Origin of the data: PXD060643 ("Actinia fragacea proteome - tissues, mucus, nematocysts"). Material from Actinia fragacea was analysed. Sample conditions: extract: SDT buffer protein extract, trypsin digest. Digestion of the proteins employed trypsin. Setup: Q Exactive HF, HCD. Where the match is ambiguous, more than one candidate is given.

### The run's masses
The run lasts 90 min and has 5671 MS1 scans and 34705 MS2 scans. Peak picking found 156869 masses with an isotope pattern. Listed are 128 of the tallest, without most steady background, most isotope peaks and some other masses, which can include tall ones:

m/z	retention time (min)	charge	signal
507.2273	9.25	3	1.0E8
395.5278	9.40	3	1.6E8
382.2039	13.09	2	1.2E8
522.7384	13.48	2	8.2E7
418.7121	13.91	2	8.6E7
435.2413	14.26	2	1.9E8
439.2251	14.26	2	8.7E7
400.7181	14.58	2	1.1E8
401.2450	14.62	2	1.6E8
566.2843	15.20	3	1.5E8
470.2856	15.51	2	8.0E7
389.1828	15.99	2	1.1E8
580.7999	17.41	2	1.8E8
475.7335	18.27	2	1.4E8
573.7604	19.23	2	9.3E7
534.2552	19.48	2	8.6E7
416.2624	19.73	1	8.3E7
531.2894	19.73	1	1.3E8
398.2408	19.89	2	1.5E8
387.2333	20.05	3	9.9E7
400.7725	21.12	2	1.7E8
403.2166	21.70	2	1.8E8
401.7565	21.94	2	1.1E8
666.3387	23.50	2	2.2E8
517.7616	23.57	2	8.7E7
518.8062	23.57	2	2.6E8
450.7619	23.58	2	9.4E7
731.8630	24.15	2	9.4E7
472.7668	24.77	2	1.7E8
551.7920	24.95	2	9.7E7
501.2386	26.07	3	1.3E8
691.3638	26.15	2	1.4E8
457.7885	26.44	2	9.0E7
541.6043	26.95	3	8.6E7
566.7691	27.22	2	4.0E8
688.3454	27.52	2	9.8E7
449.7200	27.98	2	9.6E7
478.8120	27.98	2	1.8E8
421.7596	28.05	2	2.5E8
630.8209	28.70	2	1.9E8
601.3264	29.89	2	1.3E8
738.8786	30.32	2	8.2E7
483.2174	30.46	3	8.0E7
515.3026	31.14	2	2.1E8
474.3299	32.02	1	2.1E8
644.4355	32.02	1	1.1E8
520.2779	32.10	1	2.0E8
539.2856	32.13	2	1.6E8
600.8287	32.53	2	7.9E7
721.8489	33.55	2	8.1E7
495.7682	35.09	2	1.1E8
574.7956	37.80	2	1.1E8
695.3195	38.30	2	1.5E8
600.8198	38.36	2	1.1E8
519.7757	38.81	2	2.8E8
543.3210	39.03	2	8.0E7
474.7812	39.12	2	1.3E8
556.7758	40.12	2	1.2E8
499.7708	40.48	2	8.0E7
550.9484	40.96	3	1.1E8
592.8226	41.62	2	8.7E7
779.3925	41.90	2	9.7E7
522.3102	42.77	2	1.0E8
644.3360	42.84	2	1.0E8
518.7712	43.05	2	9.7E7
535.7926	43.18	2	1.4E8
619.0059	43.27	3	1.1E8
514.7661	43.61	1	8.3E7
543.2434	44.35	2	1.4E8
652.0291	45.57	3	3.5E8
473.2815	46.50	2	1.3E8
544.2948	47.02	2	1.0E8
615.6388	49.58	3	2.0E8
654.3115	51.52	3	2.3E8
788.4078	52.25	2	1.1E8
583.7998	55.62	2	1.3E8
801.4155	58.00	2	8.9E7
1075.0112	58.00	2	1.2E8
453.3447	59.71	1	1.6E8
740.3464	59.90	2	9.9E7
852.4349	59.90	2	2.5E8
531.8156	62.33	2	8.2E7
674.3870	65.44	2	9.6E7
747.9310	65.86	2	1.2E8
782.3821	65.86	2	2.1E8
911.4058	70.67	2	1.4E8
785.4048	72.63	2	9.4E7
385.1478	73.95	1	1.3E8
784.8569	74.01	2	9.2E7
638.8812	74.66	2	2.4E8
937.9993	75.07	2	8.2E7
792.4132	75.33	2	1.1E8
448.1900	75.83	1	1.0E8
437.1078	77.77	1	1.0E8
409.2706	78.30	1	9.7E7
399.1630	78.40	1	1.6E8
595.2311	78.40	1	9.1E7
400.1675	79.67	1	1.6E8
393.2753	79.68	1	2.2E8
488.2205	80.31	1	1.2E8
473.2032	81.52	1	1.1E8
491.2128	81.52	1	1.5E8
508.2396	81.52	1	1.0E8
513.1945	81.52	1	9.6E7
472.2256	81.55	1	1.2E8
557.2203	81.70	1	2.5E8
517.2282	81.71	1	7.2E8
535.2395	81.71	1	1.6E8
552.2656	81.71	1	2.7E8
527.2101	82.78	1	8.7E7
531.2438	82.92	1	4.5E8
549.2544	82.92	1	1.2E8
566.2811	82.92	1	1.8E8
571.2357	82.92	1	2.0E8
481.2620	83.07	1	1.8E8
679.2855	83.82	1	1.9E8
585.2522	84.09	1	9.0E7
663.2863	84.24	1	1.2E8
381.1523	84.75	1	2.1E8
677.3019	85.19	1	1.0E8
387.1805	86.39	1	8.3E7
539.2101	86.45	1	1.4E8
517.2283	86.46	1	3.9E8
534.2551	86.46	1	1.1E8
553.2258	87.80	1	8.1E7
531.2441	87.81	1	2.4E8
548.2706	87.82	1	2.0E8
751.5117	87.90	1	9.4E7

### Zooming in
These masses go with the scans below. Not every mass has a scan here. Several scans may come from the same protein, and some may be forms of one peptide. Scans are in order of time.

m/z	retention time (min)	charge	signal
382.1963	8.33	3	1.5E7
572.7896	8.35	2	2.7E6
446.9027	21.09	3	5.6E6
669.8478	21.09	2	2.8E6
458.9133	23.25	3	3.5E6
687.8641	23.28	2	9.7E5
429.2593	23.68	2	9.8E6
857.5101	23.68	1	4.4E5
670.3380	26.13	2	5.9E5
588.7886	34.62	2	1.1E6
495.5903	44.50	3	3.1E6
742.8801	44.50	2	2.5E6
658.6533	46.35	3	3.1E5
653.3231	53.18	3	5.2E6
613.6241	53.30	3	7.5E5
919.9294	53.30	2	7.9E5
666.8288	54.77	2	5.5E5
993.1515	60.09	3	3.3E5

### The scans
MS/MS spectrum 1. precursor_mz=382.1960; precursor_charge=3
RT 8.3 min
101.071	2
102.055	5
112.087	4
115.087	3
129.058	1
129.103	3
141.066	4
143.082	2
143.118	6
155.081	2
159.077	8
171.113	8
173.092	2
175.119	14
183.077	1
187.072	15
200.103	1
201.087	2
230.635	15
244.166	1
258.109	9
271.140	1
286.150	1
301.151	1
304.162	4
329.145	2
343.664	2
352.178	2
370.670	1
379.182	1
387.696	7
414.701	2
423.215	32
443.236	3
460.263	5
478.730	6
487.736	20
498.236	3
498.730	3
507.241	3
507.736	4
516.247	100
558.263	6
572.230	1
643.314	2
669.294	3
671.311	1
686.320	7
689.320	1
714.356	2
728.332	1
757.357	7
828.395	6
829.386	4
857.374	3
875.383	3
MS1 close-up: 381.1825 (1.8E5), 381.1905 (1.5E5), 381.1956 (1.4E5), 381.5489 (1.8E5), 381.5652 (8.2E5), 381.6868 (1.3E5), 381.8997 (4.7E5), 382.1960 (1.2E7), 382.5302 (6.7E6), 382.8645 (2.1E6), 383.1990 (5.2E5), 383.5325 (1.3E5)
Rank 1: LGEAAQDRER
How sure: very high
Marked peaks: immonium Q (101.071); immonium E (102.055); immonium R-NH3 (112.087); int. AA-CO (115.087); int. AA (143.082); a2 (143.118); int. GE-CO (159.077); b2 (171.113); int. EA-CO (173.092); y1 (175.119); int. EA-H2O (183.077); int. GE (187.072); int. AQ (200.103); int. EA (201.087); y3^2 (230.635); int. GEA (258.109); int. AAQ (271.140); y2-H2O (286.150); y2 (304.162); int. GEAA (329.145); y5-NH3^2 (343.664); y5^2 (352.178); y6-NH3^2 (379.182); y6^2 (387.696); y7-NH3^2 (414.701); y7^2 (423.215); y3-NH3 (443.236); y3 (460.263); y8-H2O^2 (478.730); y8^2 (487.736); y9-H2O^2 (507.241); y9-NH3^2 (507.736); y9^2 (516.247); y4-NH3 (558.263); y5-NH3 (686.320); y6-NH3 (757.357); y7-NH3 (828.395)

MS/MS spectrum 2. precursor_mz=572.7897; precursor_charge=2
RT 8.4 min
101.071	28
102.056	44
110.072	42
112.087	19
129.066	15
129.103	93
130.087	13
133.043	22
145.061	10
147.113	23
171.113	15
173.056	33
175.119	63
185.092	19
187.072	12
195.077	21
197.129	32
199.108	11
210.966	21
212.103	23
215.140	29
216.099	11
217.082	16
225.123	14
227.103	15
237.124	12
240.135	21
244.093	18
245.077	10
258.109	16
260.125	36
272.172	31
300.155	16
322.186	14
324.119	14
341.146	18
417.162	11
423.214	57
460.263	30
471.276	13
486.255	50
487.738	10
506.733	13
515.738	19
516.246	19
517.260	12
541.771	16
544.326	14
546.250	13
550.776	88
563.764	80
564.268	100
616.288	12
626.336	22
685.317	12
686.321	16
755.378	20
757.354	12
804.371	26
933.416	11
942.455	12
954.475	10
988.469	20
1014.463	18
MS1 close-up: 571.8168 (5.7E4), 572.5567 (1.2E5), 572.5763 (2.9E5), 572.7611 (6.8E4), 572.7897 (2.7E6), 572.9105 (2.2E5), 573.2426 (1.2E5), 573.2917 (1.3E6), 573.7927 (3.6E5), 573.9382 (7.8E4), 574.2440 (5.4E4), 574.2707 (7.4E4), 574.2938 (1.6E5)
Same neutral mass as scan 1, at another charge and at about the same time. The peaks in common include that scan's b2, y1, y3, y7^2, y8^2 and y9^2.
Rank 1: LGEAAQDRER
How sure: very high
Marked peaks: immonium Q (101.071); immonium E (102.056); immonium R-NH3 (112.087); b2 (171.113); y1 (175.119); int. GEA (258.109); b3 (300.155); y7^2 (423.214); y3 (460.263); y8^2 (487.738); y9^2 (516.246); b7 (685.317); y5-NH3 (686.321); y6-NH3 (757.354); y9-NH3 (1014.463)

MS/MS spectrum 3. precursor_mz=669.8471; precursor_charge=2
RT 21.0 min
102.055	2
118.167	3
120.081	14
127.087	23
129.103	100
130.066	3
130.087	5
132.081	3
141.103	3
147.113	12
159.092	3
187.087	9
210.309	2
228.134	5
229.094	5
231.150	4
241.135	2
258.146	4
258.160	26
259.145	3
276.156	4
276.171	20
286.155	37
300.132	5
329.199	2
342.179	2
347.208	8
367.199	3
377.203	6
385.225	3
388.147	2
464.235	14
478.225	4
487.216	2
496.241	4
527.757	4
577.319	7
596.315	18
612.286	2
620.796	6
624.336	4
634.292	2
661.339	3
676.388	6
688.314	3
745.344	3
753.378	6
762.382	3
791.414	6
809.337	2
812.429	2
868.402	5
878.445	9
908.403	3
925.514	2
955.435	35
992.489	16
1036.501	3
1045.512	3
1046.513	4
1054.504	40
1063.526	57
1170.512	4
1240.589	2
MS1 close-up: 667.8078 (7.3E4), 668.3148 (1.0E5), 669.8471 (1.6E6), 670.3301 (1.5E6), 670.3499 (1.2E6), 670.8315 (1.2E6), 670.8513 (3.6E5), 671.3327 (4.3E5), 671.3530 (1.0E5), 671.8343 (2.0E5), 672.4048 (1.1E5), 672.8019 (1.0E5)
Rank 1: FKANSDVLSTEK
How sure: very high
Marked peaks: immonium E (102.055); immonium F (120.081); y1-H2O (129.103); y1-NH3 (130.087); y1 (147.113); y2-H2O (258.146); b2-H2O (258.160); b2-NH3 (259.145); y2 (276.156); b2 (276.171); b3-H2O (329.199); b3 (347.208); y3 (377.203); int. ANSD (388.147); y4 (464.235); y5 (577.319); y11^2 (596.315); parent-NH3^2 (661.339); y6 (676.388); b7-NH3 (745.344); b7 (762.382); y7 (791.414); y8 (878.445); y9 (992.489); b10-NH3 (1046.513)

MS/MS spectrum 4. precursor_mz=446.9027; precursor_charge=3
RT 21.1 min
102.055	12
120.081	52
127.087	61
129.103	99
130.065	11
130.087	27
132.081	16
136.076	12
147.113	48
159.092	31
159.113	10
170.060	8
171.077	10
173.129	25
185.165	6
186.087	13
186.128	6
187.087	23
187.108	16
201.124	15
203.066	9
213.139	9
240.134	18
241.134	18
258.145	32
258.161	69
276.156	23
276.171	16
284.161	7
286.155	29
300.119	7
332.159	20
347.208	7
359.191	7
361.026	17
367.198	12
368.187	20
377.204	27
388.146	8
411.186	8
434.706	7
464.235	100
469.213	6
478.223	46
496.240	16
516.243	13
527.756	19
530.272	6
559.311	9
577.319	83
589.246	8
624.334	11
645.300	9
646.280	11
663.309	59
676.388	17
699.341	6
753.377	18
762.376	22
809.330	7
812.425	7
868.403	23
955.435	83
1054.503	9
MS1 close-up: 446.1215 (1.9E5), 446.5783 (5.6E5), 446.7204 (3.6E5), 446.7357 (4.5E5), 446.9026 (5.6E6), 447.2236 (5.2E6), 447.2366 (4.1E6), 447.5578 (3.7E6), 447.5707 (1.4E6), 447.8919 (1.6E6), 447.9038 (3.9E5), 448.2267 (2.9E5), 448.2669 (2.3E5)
The same neutral mass as scan 3, in a different charge state and at about the same time. The peaks in common include scan 3's b3, b7, y1, y2, y3, y4, y5 and y6.
Rank 1: FKANSDVLSTEK
How sure: very high
Marked peaks: immonium E (102.055); immonium F (120.081); y1-H2O (129.103); y1-NH3 (130.087); y1 (147.113); int. LS-CO (173.129); int. AN (186.087); int. LS (201.124); int. SD (203.066); y2-H2O (258.145); b2-H2O (258.161); y2 (276.156); b2 (276.171); b6^2 (332.159); b3 (347.208); y3-H2O (359.191); y3 (377.204); int. ANSD (388.146); y4 (464.235); b5-H2O (530.272); y5-H2O (559.311); y5 (577.319); b6-H2O (645.300); b6-NH3 (646.280); b6 (663.309); y6 (676.388); b7 (762.376)

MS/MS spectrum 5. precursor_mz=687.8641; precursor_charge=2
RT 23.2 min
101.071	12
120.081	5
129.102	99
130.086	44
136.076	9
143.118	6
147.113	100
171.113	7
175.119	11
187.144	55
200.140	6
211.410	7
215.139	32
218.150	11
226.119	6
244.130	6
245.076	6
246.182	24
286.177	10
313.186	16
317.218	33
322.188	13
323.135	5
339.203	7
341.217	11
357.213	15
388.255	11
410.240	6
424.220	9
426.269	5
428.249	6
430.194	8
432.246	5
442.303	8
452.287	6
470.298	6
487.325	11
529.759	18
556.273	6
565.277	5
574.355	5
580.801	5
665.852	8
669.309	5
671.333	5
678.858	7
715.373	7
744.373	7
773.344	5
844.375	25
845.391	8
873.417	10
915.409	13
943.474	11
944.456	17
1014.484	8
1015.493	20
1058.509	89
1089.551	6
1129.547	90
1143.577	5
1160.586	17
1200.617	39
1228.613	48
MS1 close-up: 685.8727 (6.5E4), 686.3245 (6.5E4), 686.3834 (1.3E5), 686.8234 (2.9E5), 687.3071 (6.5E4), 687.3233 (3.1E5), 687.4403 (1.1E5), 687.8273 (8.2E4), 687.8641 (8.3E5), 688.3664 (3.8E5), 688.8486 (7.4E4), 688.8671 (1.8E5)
Rank 1: ALTSARDEVDAVK
How sure: very high
Marked peaks: y1-H2O (129.102); y1-NH3 (130.086); int. AV-CO (143.118); y1 (147.113); int. AV (171.113); int. LT-CO (187.144); int. LT (215.139); int. DE (245.076); y2 (246.182); b3 (286.177); y3 (317.218); y4 (432.246); b10^2 (529.759); b11-H2O^2 (556.273); b11^2 (565.277); parent-H2O^2 (678.858); b7 (715.373); b10 (1058.509); y10 (1089.551); b11 (1129.547); a12 (1200.617); b12 (1228.613)

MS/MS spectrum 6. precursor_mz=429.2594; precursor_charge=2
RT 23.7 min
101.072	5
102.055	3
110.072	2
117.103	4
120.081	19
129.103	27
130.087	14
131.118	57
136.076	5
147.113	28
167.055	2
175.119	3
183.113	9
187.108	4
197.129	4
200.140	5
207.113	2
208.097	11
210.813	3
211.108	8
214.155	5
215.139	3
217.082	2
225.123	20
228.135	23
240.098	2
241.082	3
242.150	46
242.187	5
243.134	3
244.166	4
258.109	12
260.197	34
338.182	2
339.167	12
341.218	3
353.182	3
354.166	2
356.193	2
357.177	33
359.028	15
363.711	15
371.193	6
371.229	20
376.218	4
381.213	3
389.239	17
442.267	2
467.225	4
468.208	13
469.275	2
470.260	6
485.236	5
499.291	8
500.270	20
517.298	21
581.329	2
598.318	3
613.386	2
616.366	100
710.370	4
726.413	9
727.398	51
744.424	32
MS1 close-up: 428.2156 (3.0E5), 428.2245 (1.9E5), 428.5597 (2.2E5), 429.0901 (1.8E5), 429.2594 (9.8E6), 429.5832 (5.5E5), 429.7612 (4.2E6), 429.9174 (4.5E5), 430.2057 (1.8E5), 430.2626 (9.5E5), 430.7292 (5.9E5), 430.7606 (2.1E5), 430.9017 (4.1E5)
Rank 1: LQVQELK
How sure: very high
Marked peaks: immonium Q (101.072); immonium E (102.055); y1-H2O (129.103); y1-NH3 (130.087); y1 (147.113); int. QV-CO (200.140); a2 (214.155); int. EL-CO (215.139); b2-NH3 (225.123); int. QV (228.135); int. QE-H2O (240.098); b2 (242.150); y2-H2O (242.187); int. EL (243.134); int. QE (258.109); y2 (260.197); int. VQE-H2O (339.167); b3 (341.218); int. QEL-H2O (353.182); int. QVQ (356.193); int. VQE (357.177); y6-H2O^2 (363.711); int. QEL (371.193); y3-H2O (371.229); y3 (389.239); b4 (469.275); int. VQEL (470.260); int. QVQE (485.236); y4-H2O (499.291); y4-NH3 (500.270); y4 (517.298); b5 (598.318); y5 (616.366); y6-H2O (726.413); y6-NH3 (727.398); y6 (744.424)

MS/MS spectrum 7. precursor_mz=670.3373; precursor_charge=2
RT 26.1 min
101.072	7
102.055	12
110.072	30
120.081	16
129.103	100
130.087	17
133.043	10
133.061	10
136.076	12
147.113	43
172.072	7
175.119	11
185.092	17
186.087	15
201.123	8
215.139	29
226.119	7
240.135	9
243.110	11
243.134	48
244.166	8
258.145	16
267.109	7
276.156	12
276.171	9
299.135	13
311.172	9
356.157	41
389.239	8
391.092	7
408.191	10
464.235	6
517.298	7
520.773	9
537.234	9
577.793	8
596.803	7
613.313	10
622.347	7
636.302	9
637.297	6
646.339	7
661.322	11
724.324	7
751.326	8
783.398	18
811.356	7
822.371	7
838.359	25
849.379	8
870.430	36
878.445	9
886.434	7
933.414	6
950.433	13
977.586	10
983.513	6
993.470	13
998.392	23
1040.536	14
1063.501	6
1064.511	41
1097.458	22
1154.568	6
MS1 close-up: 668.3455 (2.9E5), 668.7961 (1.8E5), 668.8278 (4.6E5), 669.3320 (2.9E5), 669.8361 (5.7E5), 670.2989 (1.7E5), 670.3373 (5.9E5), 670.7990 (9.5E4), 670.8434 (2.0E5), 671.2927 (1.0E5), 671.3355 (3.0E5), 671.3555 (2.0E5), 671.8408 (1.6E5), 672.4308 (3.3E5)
Against scan 4, the neutral mass is about 0.97 Da heavier. Shared peaks include that scan's b2, y1, y2 and y4.
Rank 1: FKAN[+0.9840]SDVLSTEK
How sure: high
Marked peaks: immonium E (102.055); immonium F (120.081); y1-H2O (129.103); y1-NH3 (130.087); y1 (147.113); y2-H2O (258.145); y2 (276.156); b2 (276.171); y4 (464.235); y11^2 (596.803); y8 (878.445); y9 (993.470)

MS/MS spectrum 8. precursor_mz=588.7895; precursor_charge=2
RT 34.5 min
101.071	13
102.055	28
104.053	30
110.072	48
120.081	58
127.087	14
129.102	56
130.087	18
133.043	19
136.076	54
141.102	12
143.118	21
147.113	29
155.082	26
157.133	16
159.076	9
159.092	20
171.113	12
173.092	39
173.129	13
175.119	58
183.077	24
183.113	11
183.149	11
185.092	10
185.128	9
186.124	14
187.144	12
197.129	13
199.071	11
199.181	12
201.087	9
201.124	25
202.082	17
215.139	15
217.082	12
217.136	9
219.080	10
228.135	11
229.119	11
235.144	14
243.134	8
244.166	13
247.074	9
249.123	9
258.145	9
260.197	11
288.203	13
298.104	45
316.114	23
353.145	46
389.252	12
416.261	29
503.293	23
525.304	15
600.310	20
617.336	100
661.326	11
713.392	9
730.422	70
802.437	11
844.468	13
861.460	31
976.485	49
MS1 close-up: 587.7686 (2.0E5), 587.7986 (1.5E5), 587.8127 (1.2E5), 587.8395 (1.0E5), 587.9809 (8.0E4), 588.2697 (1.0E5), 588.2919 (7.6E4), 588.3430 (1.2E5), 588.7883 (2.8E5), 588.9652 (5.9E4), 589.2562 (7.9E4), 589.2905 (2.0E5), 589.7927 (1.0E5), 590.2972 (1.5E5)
Rank 1: EADMLNNTLR
How sure: very high
Marked peaks: a1 (102.055); immonium M (104.053); a2 (173.092); y1 (175.119); b2-H2O (183.077); int. TL-CO (187.144); int. TL-H2O (197.129); b2 (201.087); int. TL (215.139); int. DM-CO (219.080); int. LN (228.135); int. DM (247.074); y2 (288.203); b3-H2O (298.104); b3 (316.114); y3 (389.252); y4 (503.293); y5-NH3 (600.310); y5 (617.336); y6-NH3 (713.392); y6 (730.422); y7 (861.460); y8 (976.485)

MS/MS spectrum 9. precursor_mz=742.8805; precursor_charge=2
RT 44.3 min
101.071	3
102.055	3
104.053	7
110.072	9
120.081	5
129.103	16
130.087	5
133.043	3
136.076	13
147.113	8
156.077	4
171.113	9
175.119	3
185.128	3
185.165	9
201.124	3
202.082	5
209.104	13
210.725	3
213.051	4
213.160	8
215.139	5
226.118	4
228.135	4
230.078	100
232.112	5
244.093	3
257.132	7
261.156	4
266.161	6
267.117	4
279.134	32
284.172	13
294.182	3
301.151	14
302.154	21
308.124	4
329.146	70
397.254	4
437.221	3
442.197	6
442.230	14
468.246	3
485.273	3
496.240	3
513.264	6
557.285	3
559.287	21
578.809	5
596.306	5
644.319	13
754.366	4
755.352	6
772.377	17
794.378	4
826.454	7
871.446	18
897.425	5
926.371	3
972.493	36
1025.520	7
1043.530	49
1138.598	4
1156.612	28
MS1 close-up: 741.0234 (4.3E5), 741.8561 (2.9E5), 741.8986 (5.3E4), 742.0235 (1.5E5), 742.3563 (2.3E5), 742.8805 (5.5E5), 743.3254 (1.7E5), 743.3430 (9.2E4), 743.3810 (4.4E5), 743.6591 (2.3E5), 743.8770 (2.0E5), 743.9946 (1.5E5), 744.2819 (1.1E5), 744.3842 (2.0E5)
Rank 1: DNVLATVQSC[+57.0215]IHK
How sure: very high
Marked peaks: immonium Q (101.071); immonium H (110.072); y1-H2O (129.103); y1-NH3 (130.087); immonium C(cam) (133.043); y1 (147.113); int. LA (185.128); int. VL-CO (185.165); int. TV (201.124); a2 (202.082); b2-NH3 (213.051); int. VL (213.160); int. VQ (228.135); b2 (230.078); y2-H2O (266.161); y2 (284.172); a3 (301.151); b3 (329.146); y3 (397.254); b4 (442.230); a5 (485.273); b5-NH3 (496.240); b5 (513.264); y4 (557.285); y10^2 (578.809); b6-H2O (596.306); y5 (644.319); y6-H2O (754.366); y6-NH3 (755.352); y6 (772.377); y7 (871.446); y8 (972.493); y9-H2O (1025.520); y9 (1043.530); y10-H2O (1138.598); y10 (1156.612)

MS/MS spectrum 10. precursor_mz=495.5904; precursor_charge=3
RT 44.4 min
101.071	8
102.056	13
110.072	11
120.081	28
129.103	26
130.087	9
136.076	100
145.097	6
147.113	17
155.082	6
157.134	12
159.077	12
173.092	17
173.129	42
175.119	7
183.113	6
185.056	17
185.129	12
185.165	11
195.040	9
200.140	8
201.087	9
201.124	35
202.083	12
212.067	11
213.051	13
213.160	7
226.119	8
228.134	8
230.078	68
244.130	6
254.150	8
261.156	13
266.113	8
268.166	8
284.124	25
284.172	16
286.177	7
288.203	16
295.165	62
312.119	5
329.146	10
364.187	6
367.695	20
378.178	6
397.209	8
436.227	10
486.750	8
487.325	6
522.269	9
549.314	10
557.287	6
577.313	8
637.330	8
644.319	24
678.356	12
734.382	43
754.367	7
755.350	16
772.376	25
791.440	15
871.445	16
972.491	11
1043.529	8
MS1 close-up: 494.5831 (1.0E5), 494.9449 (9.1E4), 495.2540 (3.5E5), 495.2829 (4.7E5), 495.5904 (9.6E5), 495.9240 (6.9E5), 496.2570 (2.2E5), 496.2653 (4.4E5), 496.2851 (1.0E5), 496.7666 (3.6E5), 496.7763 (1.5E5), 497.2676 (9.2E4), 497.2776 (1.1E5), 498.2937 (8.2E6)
The same neutral mass as scan 9, at another charge and at about the same time. Recurring here: scan 9's y1, y2, y4, y5, y6, y7, y8 and y9.
Rank 1: DNVLATVQSC[+57.0215]IHK
How sure: very high
Marked peaks: immonium Q (101.071); immonium H (110.072); y1-H2O (129.103); y1-NH3 (130.087); y1 (147.113); a2 (202.083); b2-H2O (212.067); b2-NH3 (213.051); b2 (230.078); int. LAT-H2O (268.166); y2 (284.172); int. LAT (286.177); b3-NH3 (312.119); b3 (329.146); y6-NH3^2 (378.178); y7^2 (436.227); y8^2 (486.750); y9^2 (522.269); y4 (557.287); y5 (644.319); y6-H2O (754.367); y6-NH3 (755.350); y6 (772.376); y7 (871.445); y8 (972.491); y9 (1043.529)

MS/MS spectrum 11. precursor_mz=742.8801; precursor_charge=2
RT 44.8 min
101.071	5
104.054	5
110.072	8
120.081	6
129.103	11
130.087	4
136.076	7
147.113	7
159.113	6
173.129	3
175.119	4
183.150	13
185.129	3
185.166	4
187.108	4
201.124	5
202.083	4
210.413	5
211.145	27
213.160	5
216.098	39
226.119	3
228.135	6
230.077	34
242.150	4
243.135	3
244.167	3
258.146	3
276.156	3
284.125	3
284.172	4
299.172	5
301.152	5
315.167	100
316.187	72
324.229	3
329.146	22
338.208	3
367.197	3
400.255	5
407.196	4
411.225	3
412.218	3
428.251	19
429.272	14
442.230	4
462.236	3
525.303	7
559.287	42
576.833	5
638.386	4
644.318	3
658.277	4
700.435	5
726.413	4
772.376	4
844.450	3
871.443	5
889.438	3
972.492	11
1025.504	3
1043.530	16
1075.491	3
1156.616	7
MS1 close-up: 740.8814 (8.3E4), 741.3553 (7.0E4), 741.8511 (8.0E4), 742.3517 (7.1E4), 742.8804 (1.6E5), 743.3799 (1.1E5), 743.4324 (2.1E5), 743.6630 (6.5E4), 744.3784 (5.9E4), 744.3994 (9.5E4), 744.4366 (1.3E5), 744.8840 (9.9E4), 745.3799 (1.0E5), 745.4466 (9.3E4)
The same precursor as scan 9. Recurring here: scan 9's y1, y2, y5, y6, y7, y8, y9 and y10.
Rank 1: DNVLATVQSC[+57.0215]IHK
How sure: very high
Marked peaks: immonium Q (101.071); immonium H (110.072); y1-H2O (129.103); y1-NH3 (130.087); y1 (147.113); a2 (202.083); b2 (230.077); y2 (284.172); a3 (301.152); int. VQS (315.167); b3 (329.146); b4 (442.230); y5 (644.318); y6 (772.376); y7 (871.443); y8 (972.492); y9 (1043.530); y10 (1156.616)

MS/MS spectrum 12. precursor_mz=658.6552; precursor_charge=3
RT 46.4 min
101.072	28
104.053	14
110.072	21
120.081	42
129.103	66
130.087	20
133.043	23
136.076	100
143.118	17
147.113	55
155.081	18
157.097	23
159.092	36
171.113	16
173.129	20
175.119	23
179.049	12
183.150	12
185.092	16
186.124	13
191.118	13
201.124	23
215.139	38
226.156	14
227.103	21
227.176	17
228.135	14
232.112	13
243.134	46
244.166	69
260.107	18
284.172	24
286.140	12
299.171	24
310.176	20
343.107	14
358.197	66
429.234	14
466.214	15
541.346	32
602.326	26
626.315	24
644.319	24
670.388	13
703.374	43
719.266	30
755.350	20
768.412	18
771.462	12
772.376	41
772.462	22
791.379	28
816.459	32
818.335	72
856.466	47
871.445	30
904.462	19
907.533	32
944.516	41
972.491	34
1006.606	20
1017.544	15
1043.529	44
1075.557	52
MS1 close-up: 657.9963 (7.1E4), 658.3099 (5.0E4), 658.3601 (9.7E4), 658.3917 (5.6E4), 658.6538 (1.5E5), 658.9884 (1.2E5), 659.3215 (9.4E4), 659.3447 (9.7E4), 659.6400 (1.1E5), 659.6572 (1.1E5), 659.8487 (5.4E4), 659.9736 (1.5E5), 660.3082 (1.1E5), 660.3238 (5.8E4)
Compared with scan 10, the neutral mass is about 489.19 Da heavier. The peaks in common include that scan's y1, y2, y5, y6, y7, y8 and y9. Shifted by that mass: scan 10's b2 to 719.266 (b7 here), b3 to 818.335 (b8 here).
Rank 1: SPAM[+15.9949]SDNVLATVQSC[+57.0215]IHK
How sure: very high
Marked peaks: immonium Q (101.072); immonium M (104.053); immonium H (110.072); y1-H2O (129.103); y1-NH3 (130.087); immonium C(cam) (133.043); y1 (147.113); a2 (157.097); b2 (185.092); a3 (228.135); y2 (284.172); y5 (644.319); b7 (719.266); y6-NH3 (755.350); y6 (772.376); b8 (818.335); y7 (871.445); y8 (972.491); y9 (1043.529)

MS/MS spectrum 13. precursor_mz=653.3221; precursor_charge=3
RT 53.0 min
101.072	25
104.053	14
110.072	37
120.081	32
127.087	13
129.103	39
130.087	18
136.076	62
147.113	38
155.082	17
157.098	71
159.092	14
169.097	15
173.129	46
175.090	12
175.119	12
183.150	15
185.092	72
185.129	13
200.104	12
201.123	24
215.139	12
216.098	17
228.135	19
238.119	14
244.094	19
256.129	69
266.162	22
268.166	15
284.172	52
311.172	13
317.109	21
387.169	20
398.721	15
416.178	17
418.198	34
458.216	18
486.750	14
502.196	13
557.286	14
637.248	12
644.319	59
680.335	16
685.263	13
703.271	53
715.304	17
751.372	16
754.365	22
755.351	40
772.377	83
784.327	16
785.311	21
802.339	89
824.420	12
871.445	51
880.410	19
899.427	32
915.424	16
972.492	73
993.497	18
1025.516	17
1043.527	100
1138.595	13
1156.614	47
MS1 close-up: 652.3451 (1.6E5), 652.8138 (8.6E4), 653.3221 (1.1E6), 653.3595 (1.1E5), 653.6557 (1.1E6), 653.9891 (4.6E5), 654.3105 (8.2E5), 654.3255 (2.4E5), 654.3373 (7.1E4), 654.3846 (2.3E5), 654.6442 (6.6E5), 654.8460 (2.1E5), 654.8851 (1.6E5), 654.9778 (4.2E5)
Compared with scan 12, the neutral mass is about 16.00 Da lighter. The peaks in common include that scan's b2, y1, y2, y5, y6, y7, y8 and y9. Shifted by that mass: scan 12's b7 to 703.271, b8 to 802.339.
Rank 1: SPAMSDNVLATVQSC[+57.0215]IHK
How sure: high
Also possible: PSAMSDNVLATVQSC[+57.0215]IHK (very low)
The peaks leave doubt about the order of one residue pair.
Marked peaks (first sequence): immonium Q (101.072); immonium M (104.053); immonium H (110.072); y1-H2O (129.103); y1-NH3 (130.087); y1 (147.113); a2 (157.098); int. PA (169.097); int. TV-CO (173.129); b2 (185.092); int. LA (185.129); int. TV (201.123); int. QS (216.098); a3 (228.135); b3-H2O (238.119); b3 (256.129); y2-H2O (266.162); y2 (284.172); int. SDN (317.109); b4 (387.169); int. SDNV (416.178); y8^2 (486.750); int. PAMSD (502.196); y4 (557.286); y5 (644.319); b7-H2O (685.263); b7 (703.271); y6-H2O (754.365); y6-NH3 (755.351); y6 (772.377); b8-H2O (784.327); b8-NH3 (785.311); b8 (802.339); y7 (871.445); b9 (915.424); y8 (972.492); y9-H2O (1025.516); y9 (1043.527); y10-H2O (1138.595); y10 (1156.614)
Likely co-fragmented peptide: QALTNMGHILEAGGSAFNK (3+, m/z 653.67): b2 (200.104); y7 (680.335); y8 (751.372); y9 (880.410); y10 (993.497)

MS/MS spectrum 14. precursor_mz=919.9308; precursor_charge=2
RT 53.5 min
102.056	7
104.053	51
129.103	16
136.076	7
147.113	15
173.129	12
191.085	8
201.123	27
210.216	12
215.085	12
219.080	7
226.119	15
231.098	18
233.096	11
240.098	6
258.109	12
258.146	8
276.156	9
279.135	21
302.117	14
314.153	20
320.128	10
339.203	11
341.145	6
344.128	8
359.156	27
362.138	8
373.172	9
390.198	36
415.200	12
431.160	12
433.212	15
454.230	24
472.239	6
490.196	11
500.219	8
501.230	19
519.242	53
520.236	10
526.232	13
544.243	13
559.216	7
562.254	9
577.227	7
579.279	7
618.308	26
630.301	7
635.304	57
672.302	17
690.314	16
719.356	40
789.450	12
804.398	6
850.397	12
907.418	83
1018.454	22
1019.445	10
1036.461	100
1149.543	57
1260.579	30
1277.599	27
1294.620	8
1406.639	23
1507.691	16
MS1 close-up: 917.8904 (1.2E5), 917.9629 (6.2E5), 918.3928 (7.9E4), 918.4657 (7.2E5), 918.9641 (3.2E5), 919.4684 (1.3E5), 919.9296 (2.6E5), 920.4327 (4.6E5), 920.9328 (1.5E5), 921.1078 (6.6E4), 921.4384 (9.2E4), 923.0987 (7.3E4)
Rank 1: LSMTEQIEGMTVENEK
How sure: very high
Marked peaks: immonium E (102.056); immonium M (104.053); y1-H2O (129.103); y1 (147.113); a2 (173.129); int. SM-CO (191.085); b2 (201.123); int. MT-H2O (215.085); int. SM (219.080); int. TE (231.098); int. MT (233.096); int. EQ-H2O (240.098); int. EQ (258.109); y2-H2O (258.146); y2 (276.156); int. SMT-H2O (302.117); b3-H2O (314.153); int. SMT (320.128); int. TEQ-H2O (341.145); int. MTE-H2O (344.128); int. TEQ (359.156); int. MTE (362.138); y3-NH3 (373.172); y3 (390.198); b4-H2O (415.200); b4 (433.212); int. TEQI (472.239); int. MTEQ (490.196); y4-H2O (501.230); y4 (519.242); b5-H2O (544.243); b5 (562.254); y5 (618.308); y11-H2O^2 (630.301); b6-H2O (672.302); b6 (690.314); y6 (719.356); y7 (850.397); y8 (907.418); y9-H2O (1018.454); y9 (1036.461); y10 (1149.543); y11-NH3 (1260.579); y11 (1277.599); y12 (1406.639); y13 (1507.691)

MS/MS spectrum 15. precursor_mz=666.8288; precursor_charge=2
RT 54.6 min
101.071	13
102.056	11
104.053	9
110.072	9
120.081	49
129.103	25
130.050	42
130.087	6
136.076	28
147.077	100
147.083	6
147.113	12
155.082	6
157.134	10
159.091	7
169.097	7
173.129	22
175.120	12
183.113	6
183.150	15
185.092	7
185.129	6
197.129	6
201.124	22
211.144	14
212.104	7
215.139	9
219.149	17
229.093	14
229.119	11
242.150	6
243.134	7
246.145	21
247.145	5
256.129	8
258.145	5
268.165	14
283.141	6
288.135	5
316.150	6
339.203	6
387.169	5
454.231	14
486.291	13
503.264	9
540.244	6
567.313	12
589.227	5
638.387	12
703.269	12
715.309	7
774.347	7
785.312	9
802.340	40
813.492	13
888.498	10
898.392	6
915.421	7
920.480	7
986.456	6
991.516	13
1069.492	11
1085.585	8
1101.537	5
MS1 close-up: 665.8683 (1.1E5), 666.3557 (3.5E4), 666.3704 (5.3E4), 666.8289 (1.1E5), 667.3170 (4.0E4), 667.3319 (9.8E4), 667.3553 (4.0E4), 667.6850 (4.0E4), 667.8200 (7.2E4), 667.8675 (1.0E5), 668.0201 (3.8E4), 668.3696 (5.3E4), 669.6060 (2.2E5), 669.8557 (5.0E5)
Relative to scan 13, the neutral mass is about 625.30 Da lighter. The peaks in common include that scan's b2, b3, b4, b7, b8 and b9. Moved by the same mass: scan 13's y6 to 147.077 (y1 here), y7 to 246.145 (y2 here).
Rank 1: SPAMSDNVLATVQ
How sure: very high
Marked peaks: immonium Q (101.071); immonium M (104.053); y1-NH3 (130.050); y1 (147.077); b2 (185.092); y2-NH3 (229.119); y2 (246.145); b3 (256.129); b4 (387.169); b6 (589.227); b7 (703.269); a8 (774.347); b8-NH3 (785.312); b8 (802.340); b9-NH3 (898.392); b9 (915.421); b10 (986.456); b11-H2O (1069.492)

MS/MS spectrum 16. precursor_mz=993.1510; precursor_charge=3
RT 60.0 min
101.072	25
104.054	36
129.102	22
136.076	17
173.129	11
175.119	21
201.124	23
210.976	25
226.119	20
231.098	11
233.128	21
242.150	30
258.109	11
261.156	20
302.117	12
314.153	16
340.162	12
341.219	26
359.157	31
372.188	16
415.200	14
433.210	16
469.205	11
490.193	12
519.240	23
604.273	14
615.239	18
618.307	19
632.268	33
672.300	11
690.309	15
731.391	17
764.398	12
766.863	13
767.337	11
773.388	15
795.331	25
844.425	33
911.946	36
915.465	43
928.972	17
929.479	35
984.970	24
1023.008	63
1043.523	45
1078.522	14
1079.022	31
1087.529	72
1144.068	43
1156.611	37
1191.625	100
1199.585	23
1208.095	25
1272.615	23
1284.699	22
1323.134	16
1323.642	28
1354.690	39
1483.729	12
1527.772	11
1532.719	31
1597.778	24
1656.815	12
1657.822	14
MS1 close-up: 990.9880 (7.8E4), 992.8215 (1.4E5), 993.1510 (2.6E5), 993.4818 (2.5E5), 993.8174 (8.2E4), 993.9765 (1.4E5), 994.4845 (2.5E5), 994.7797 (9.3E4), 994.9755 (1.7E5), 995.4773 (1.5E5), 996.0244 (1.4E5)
Rank 1: LSMTEQIEGMTVENEKLQAANNELQR with an M+1 precursor
How sure: very high
Marked peaks: immonium Q (101.072); immonium M (104.054); a2 (173.129); y1 (175.119); b2 (201.124); int. TE (231.098); int. QI (242.150); int. EQ (258.109); b3-H2O (314.153); int. TEQ (359.157); int. NEK (372.188); b4-H2O (415.200); b4 (433.210); int. MTEQ (490.193); b6-H2O (672.300); b6 (690.309); y13^2 (764.398); y6 (773.388); y7 (844.425); y8 (915.465); y16^2 (928.972); y16^2 isotope (929.479); y18^2 (1023.008); y9 (1043.523); y19-H2O^2 (1078.522); y19-NH3^2 (1079.022); y19^2 (1087.529); y20^2 (1144.068); y10 (1156.611); y21-NH3^2 (1199.585); y21^2 (1208.095); y22^2 (1272.615); y11 (1284.699); y23^2 (1323.134); y23^2 isotope (1323.642); y13 (1527.772); y14 (1656.815); y14 isotope (1657.822)

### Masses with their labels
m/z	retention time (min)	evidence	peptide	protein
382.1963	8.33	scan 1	LGEAAQDRER	Rootletin-like isoform X2 (A0A6P8HLA1)
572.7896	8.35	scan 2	LGEAAQDRER	Rootletin-like isoform X2 (A0A6P8HLA1)
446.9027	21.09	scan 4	FKANSDVLSTEK	Rootletin-like isoform X2 (A0A6P8HLA1)
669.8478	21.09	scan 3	FKANSDVLSTEK	Rootletin-like isoform X2 (A0A6P8HLA1)
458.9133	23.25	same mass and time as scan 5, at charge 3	ALTSARDEVDAVK	Rootletin-like isoform X2 (A0A6P8HLA1)
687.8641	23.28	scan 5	ALTSARDEVDAVK	Rootletin-like isoform X2 (A0A6P8HLA1)
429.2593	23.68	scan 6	LQVQELK	Rootletin-like isoform X2 (A0A6P8HLA1)
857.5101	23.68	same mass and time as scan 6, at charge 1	LQVQELK	Rootletin-like isoform X2 (A0A6P8HLA1)
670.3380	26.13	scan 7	FKAN[+0.9840]SDVLSTEK	Rootletin-like isoform X2 (A0A6P8HLA1)
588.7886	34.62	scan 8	EADMLNNTLR	Rootletin-like isoform X2 (A0A6P8HLA1)
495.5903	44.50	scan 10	DNVLATVQSC[+57.0215]IHK	Rootletin-like isoform X2 (A0A6P8HLA1)
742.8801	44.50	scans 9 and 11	DNVLATVQSC[+57.0215]IHK	Rootletin-like isoform X2 (A0A6P8HLA1)
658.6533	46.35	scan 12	SPAM[+15.9949]SDNVLATVQSC[+57.0215]IHK	Rootletin-like isoform X2 (A0A6P8HLA1)
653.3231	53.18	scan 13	SPAMSDNVLATVQSC[+57.0215]IHK	Rootletin-like isoform X2 (A0A6P8HLA1)
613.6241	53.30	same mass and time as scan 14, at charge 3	LSMTEQIEGMTVENEK	Rootletin-like isoform X2 (A0A6P8HLA1)
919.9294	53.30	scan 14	LSMTEQIEGMTVENEK	Rootletin-like isoform X2 (A0A6P8HLA1)
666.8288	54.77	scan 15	SPAMSDNVLATVQ	Rootletin-like isoform X2 (A0A6P8HLA1)
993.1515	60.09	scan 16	LSMTEQIEGMTVENEKLQAANNELQR with an M+1 precursor	Rootletin-like isoform X2 (A0A6P8HLA1)

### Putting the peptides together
- Scans 1, 2, 3, 4, 5, 6, 7, 8, 9, 10, 11, 12, 13, 14, 15 and 16: 10 peptides of Rootletin-like isoform X2 (LOC116290534, A0A6P8HLA1, Actinia tenebrosa). These scans cover residues 472-481, 542-559, 562-568, 598-610, 613-634 and 642-667 of its 2150 residues.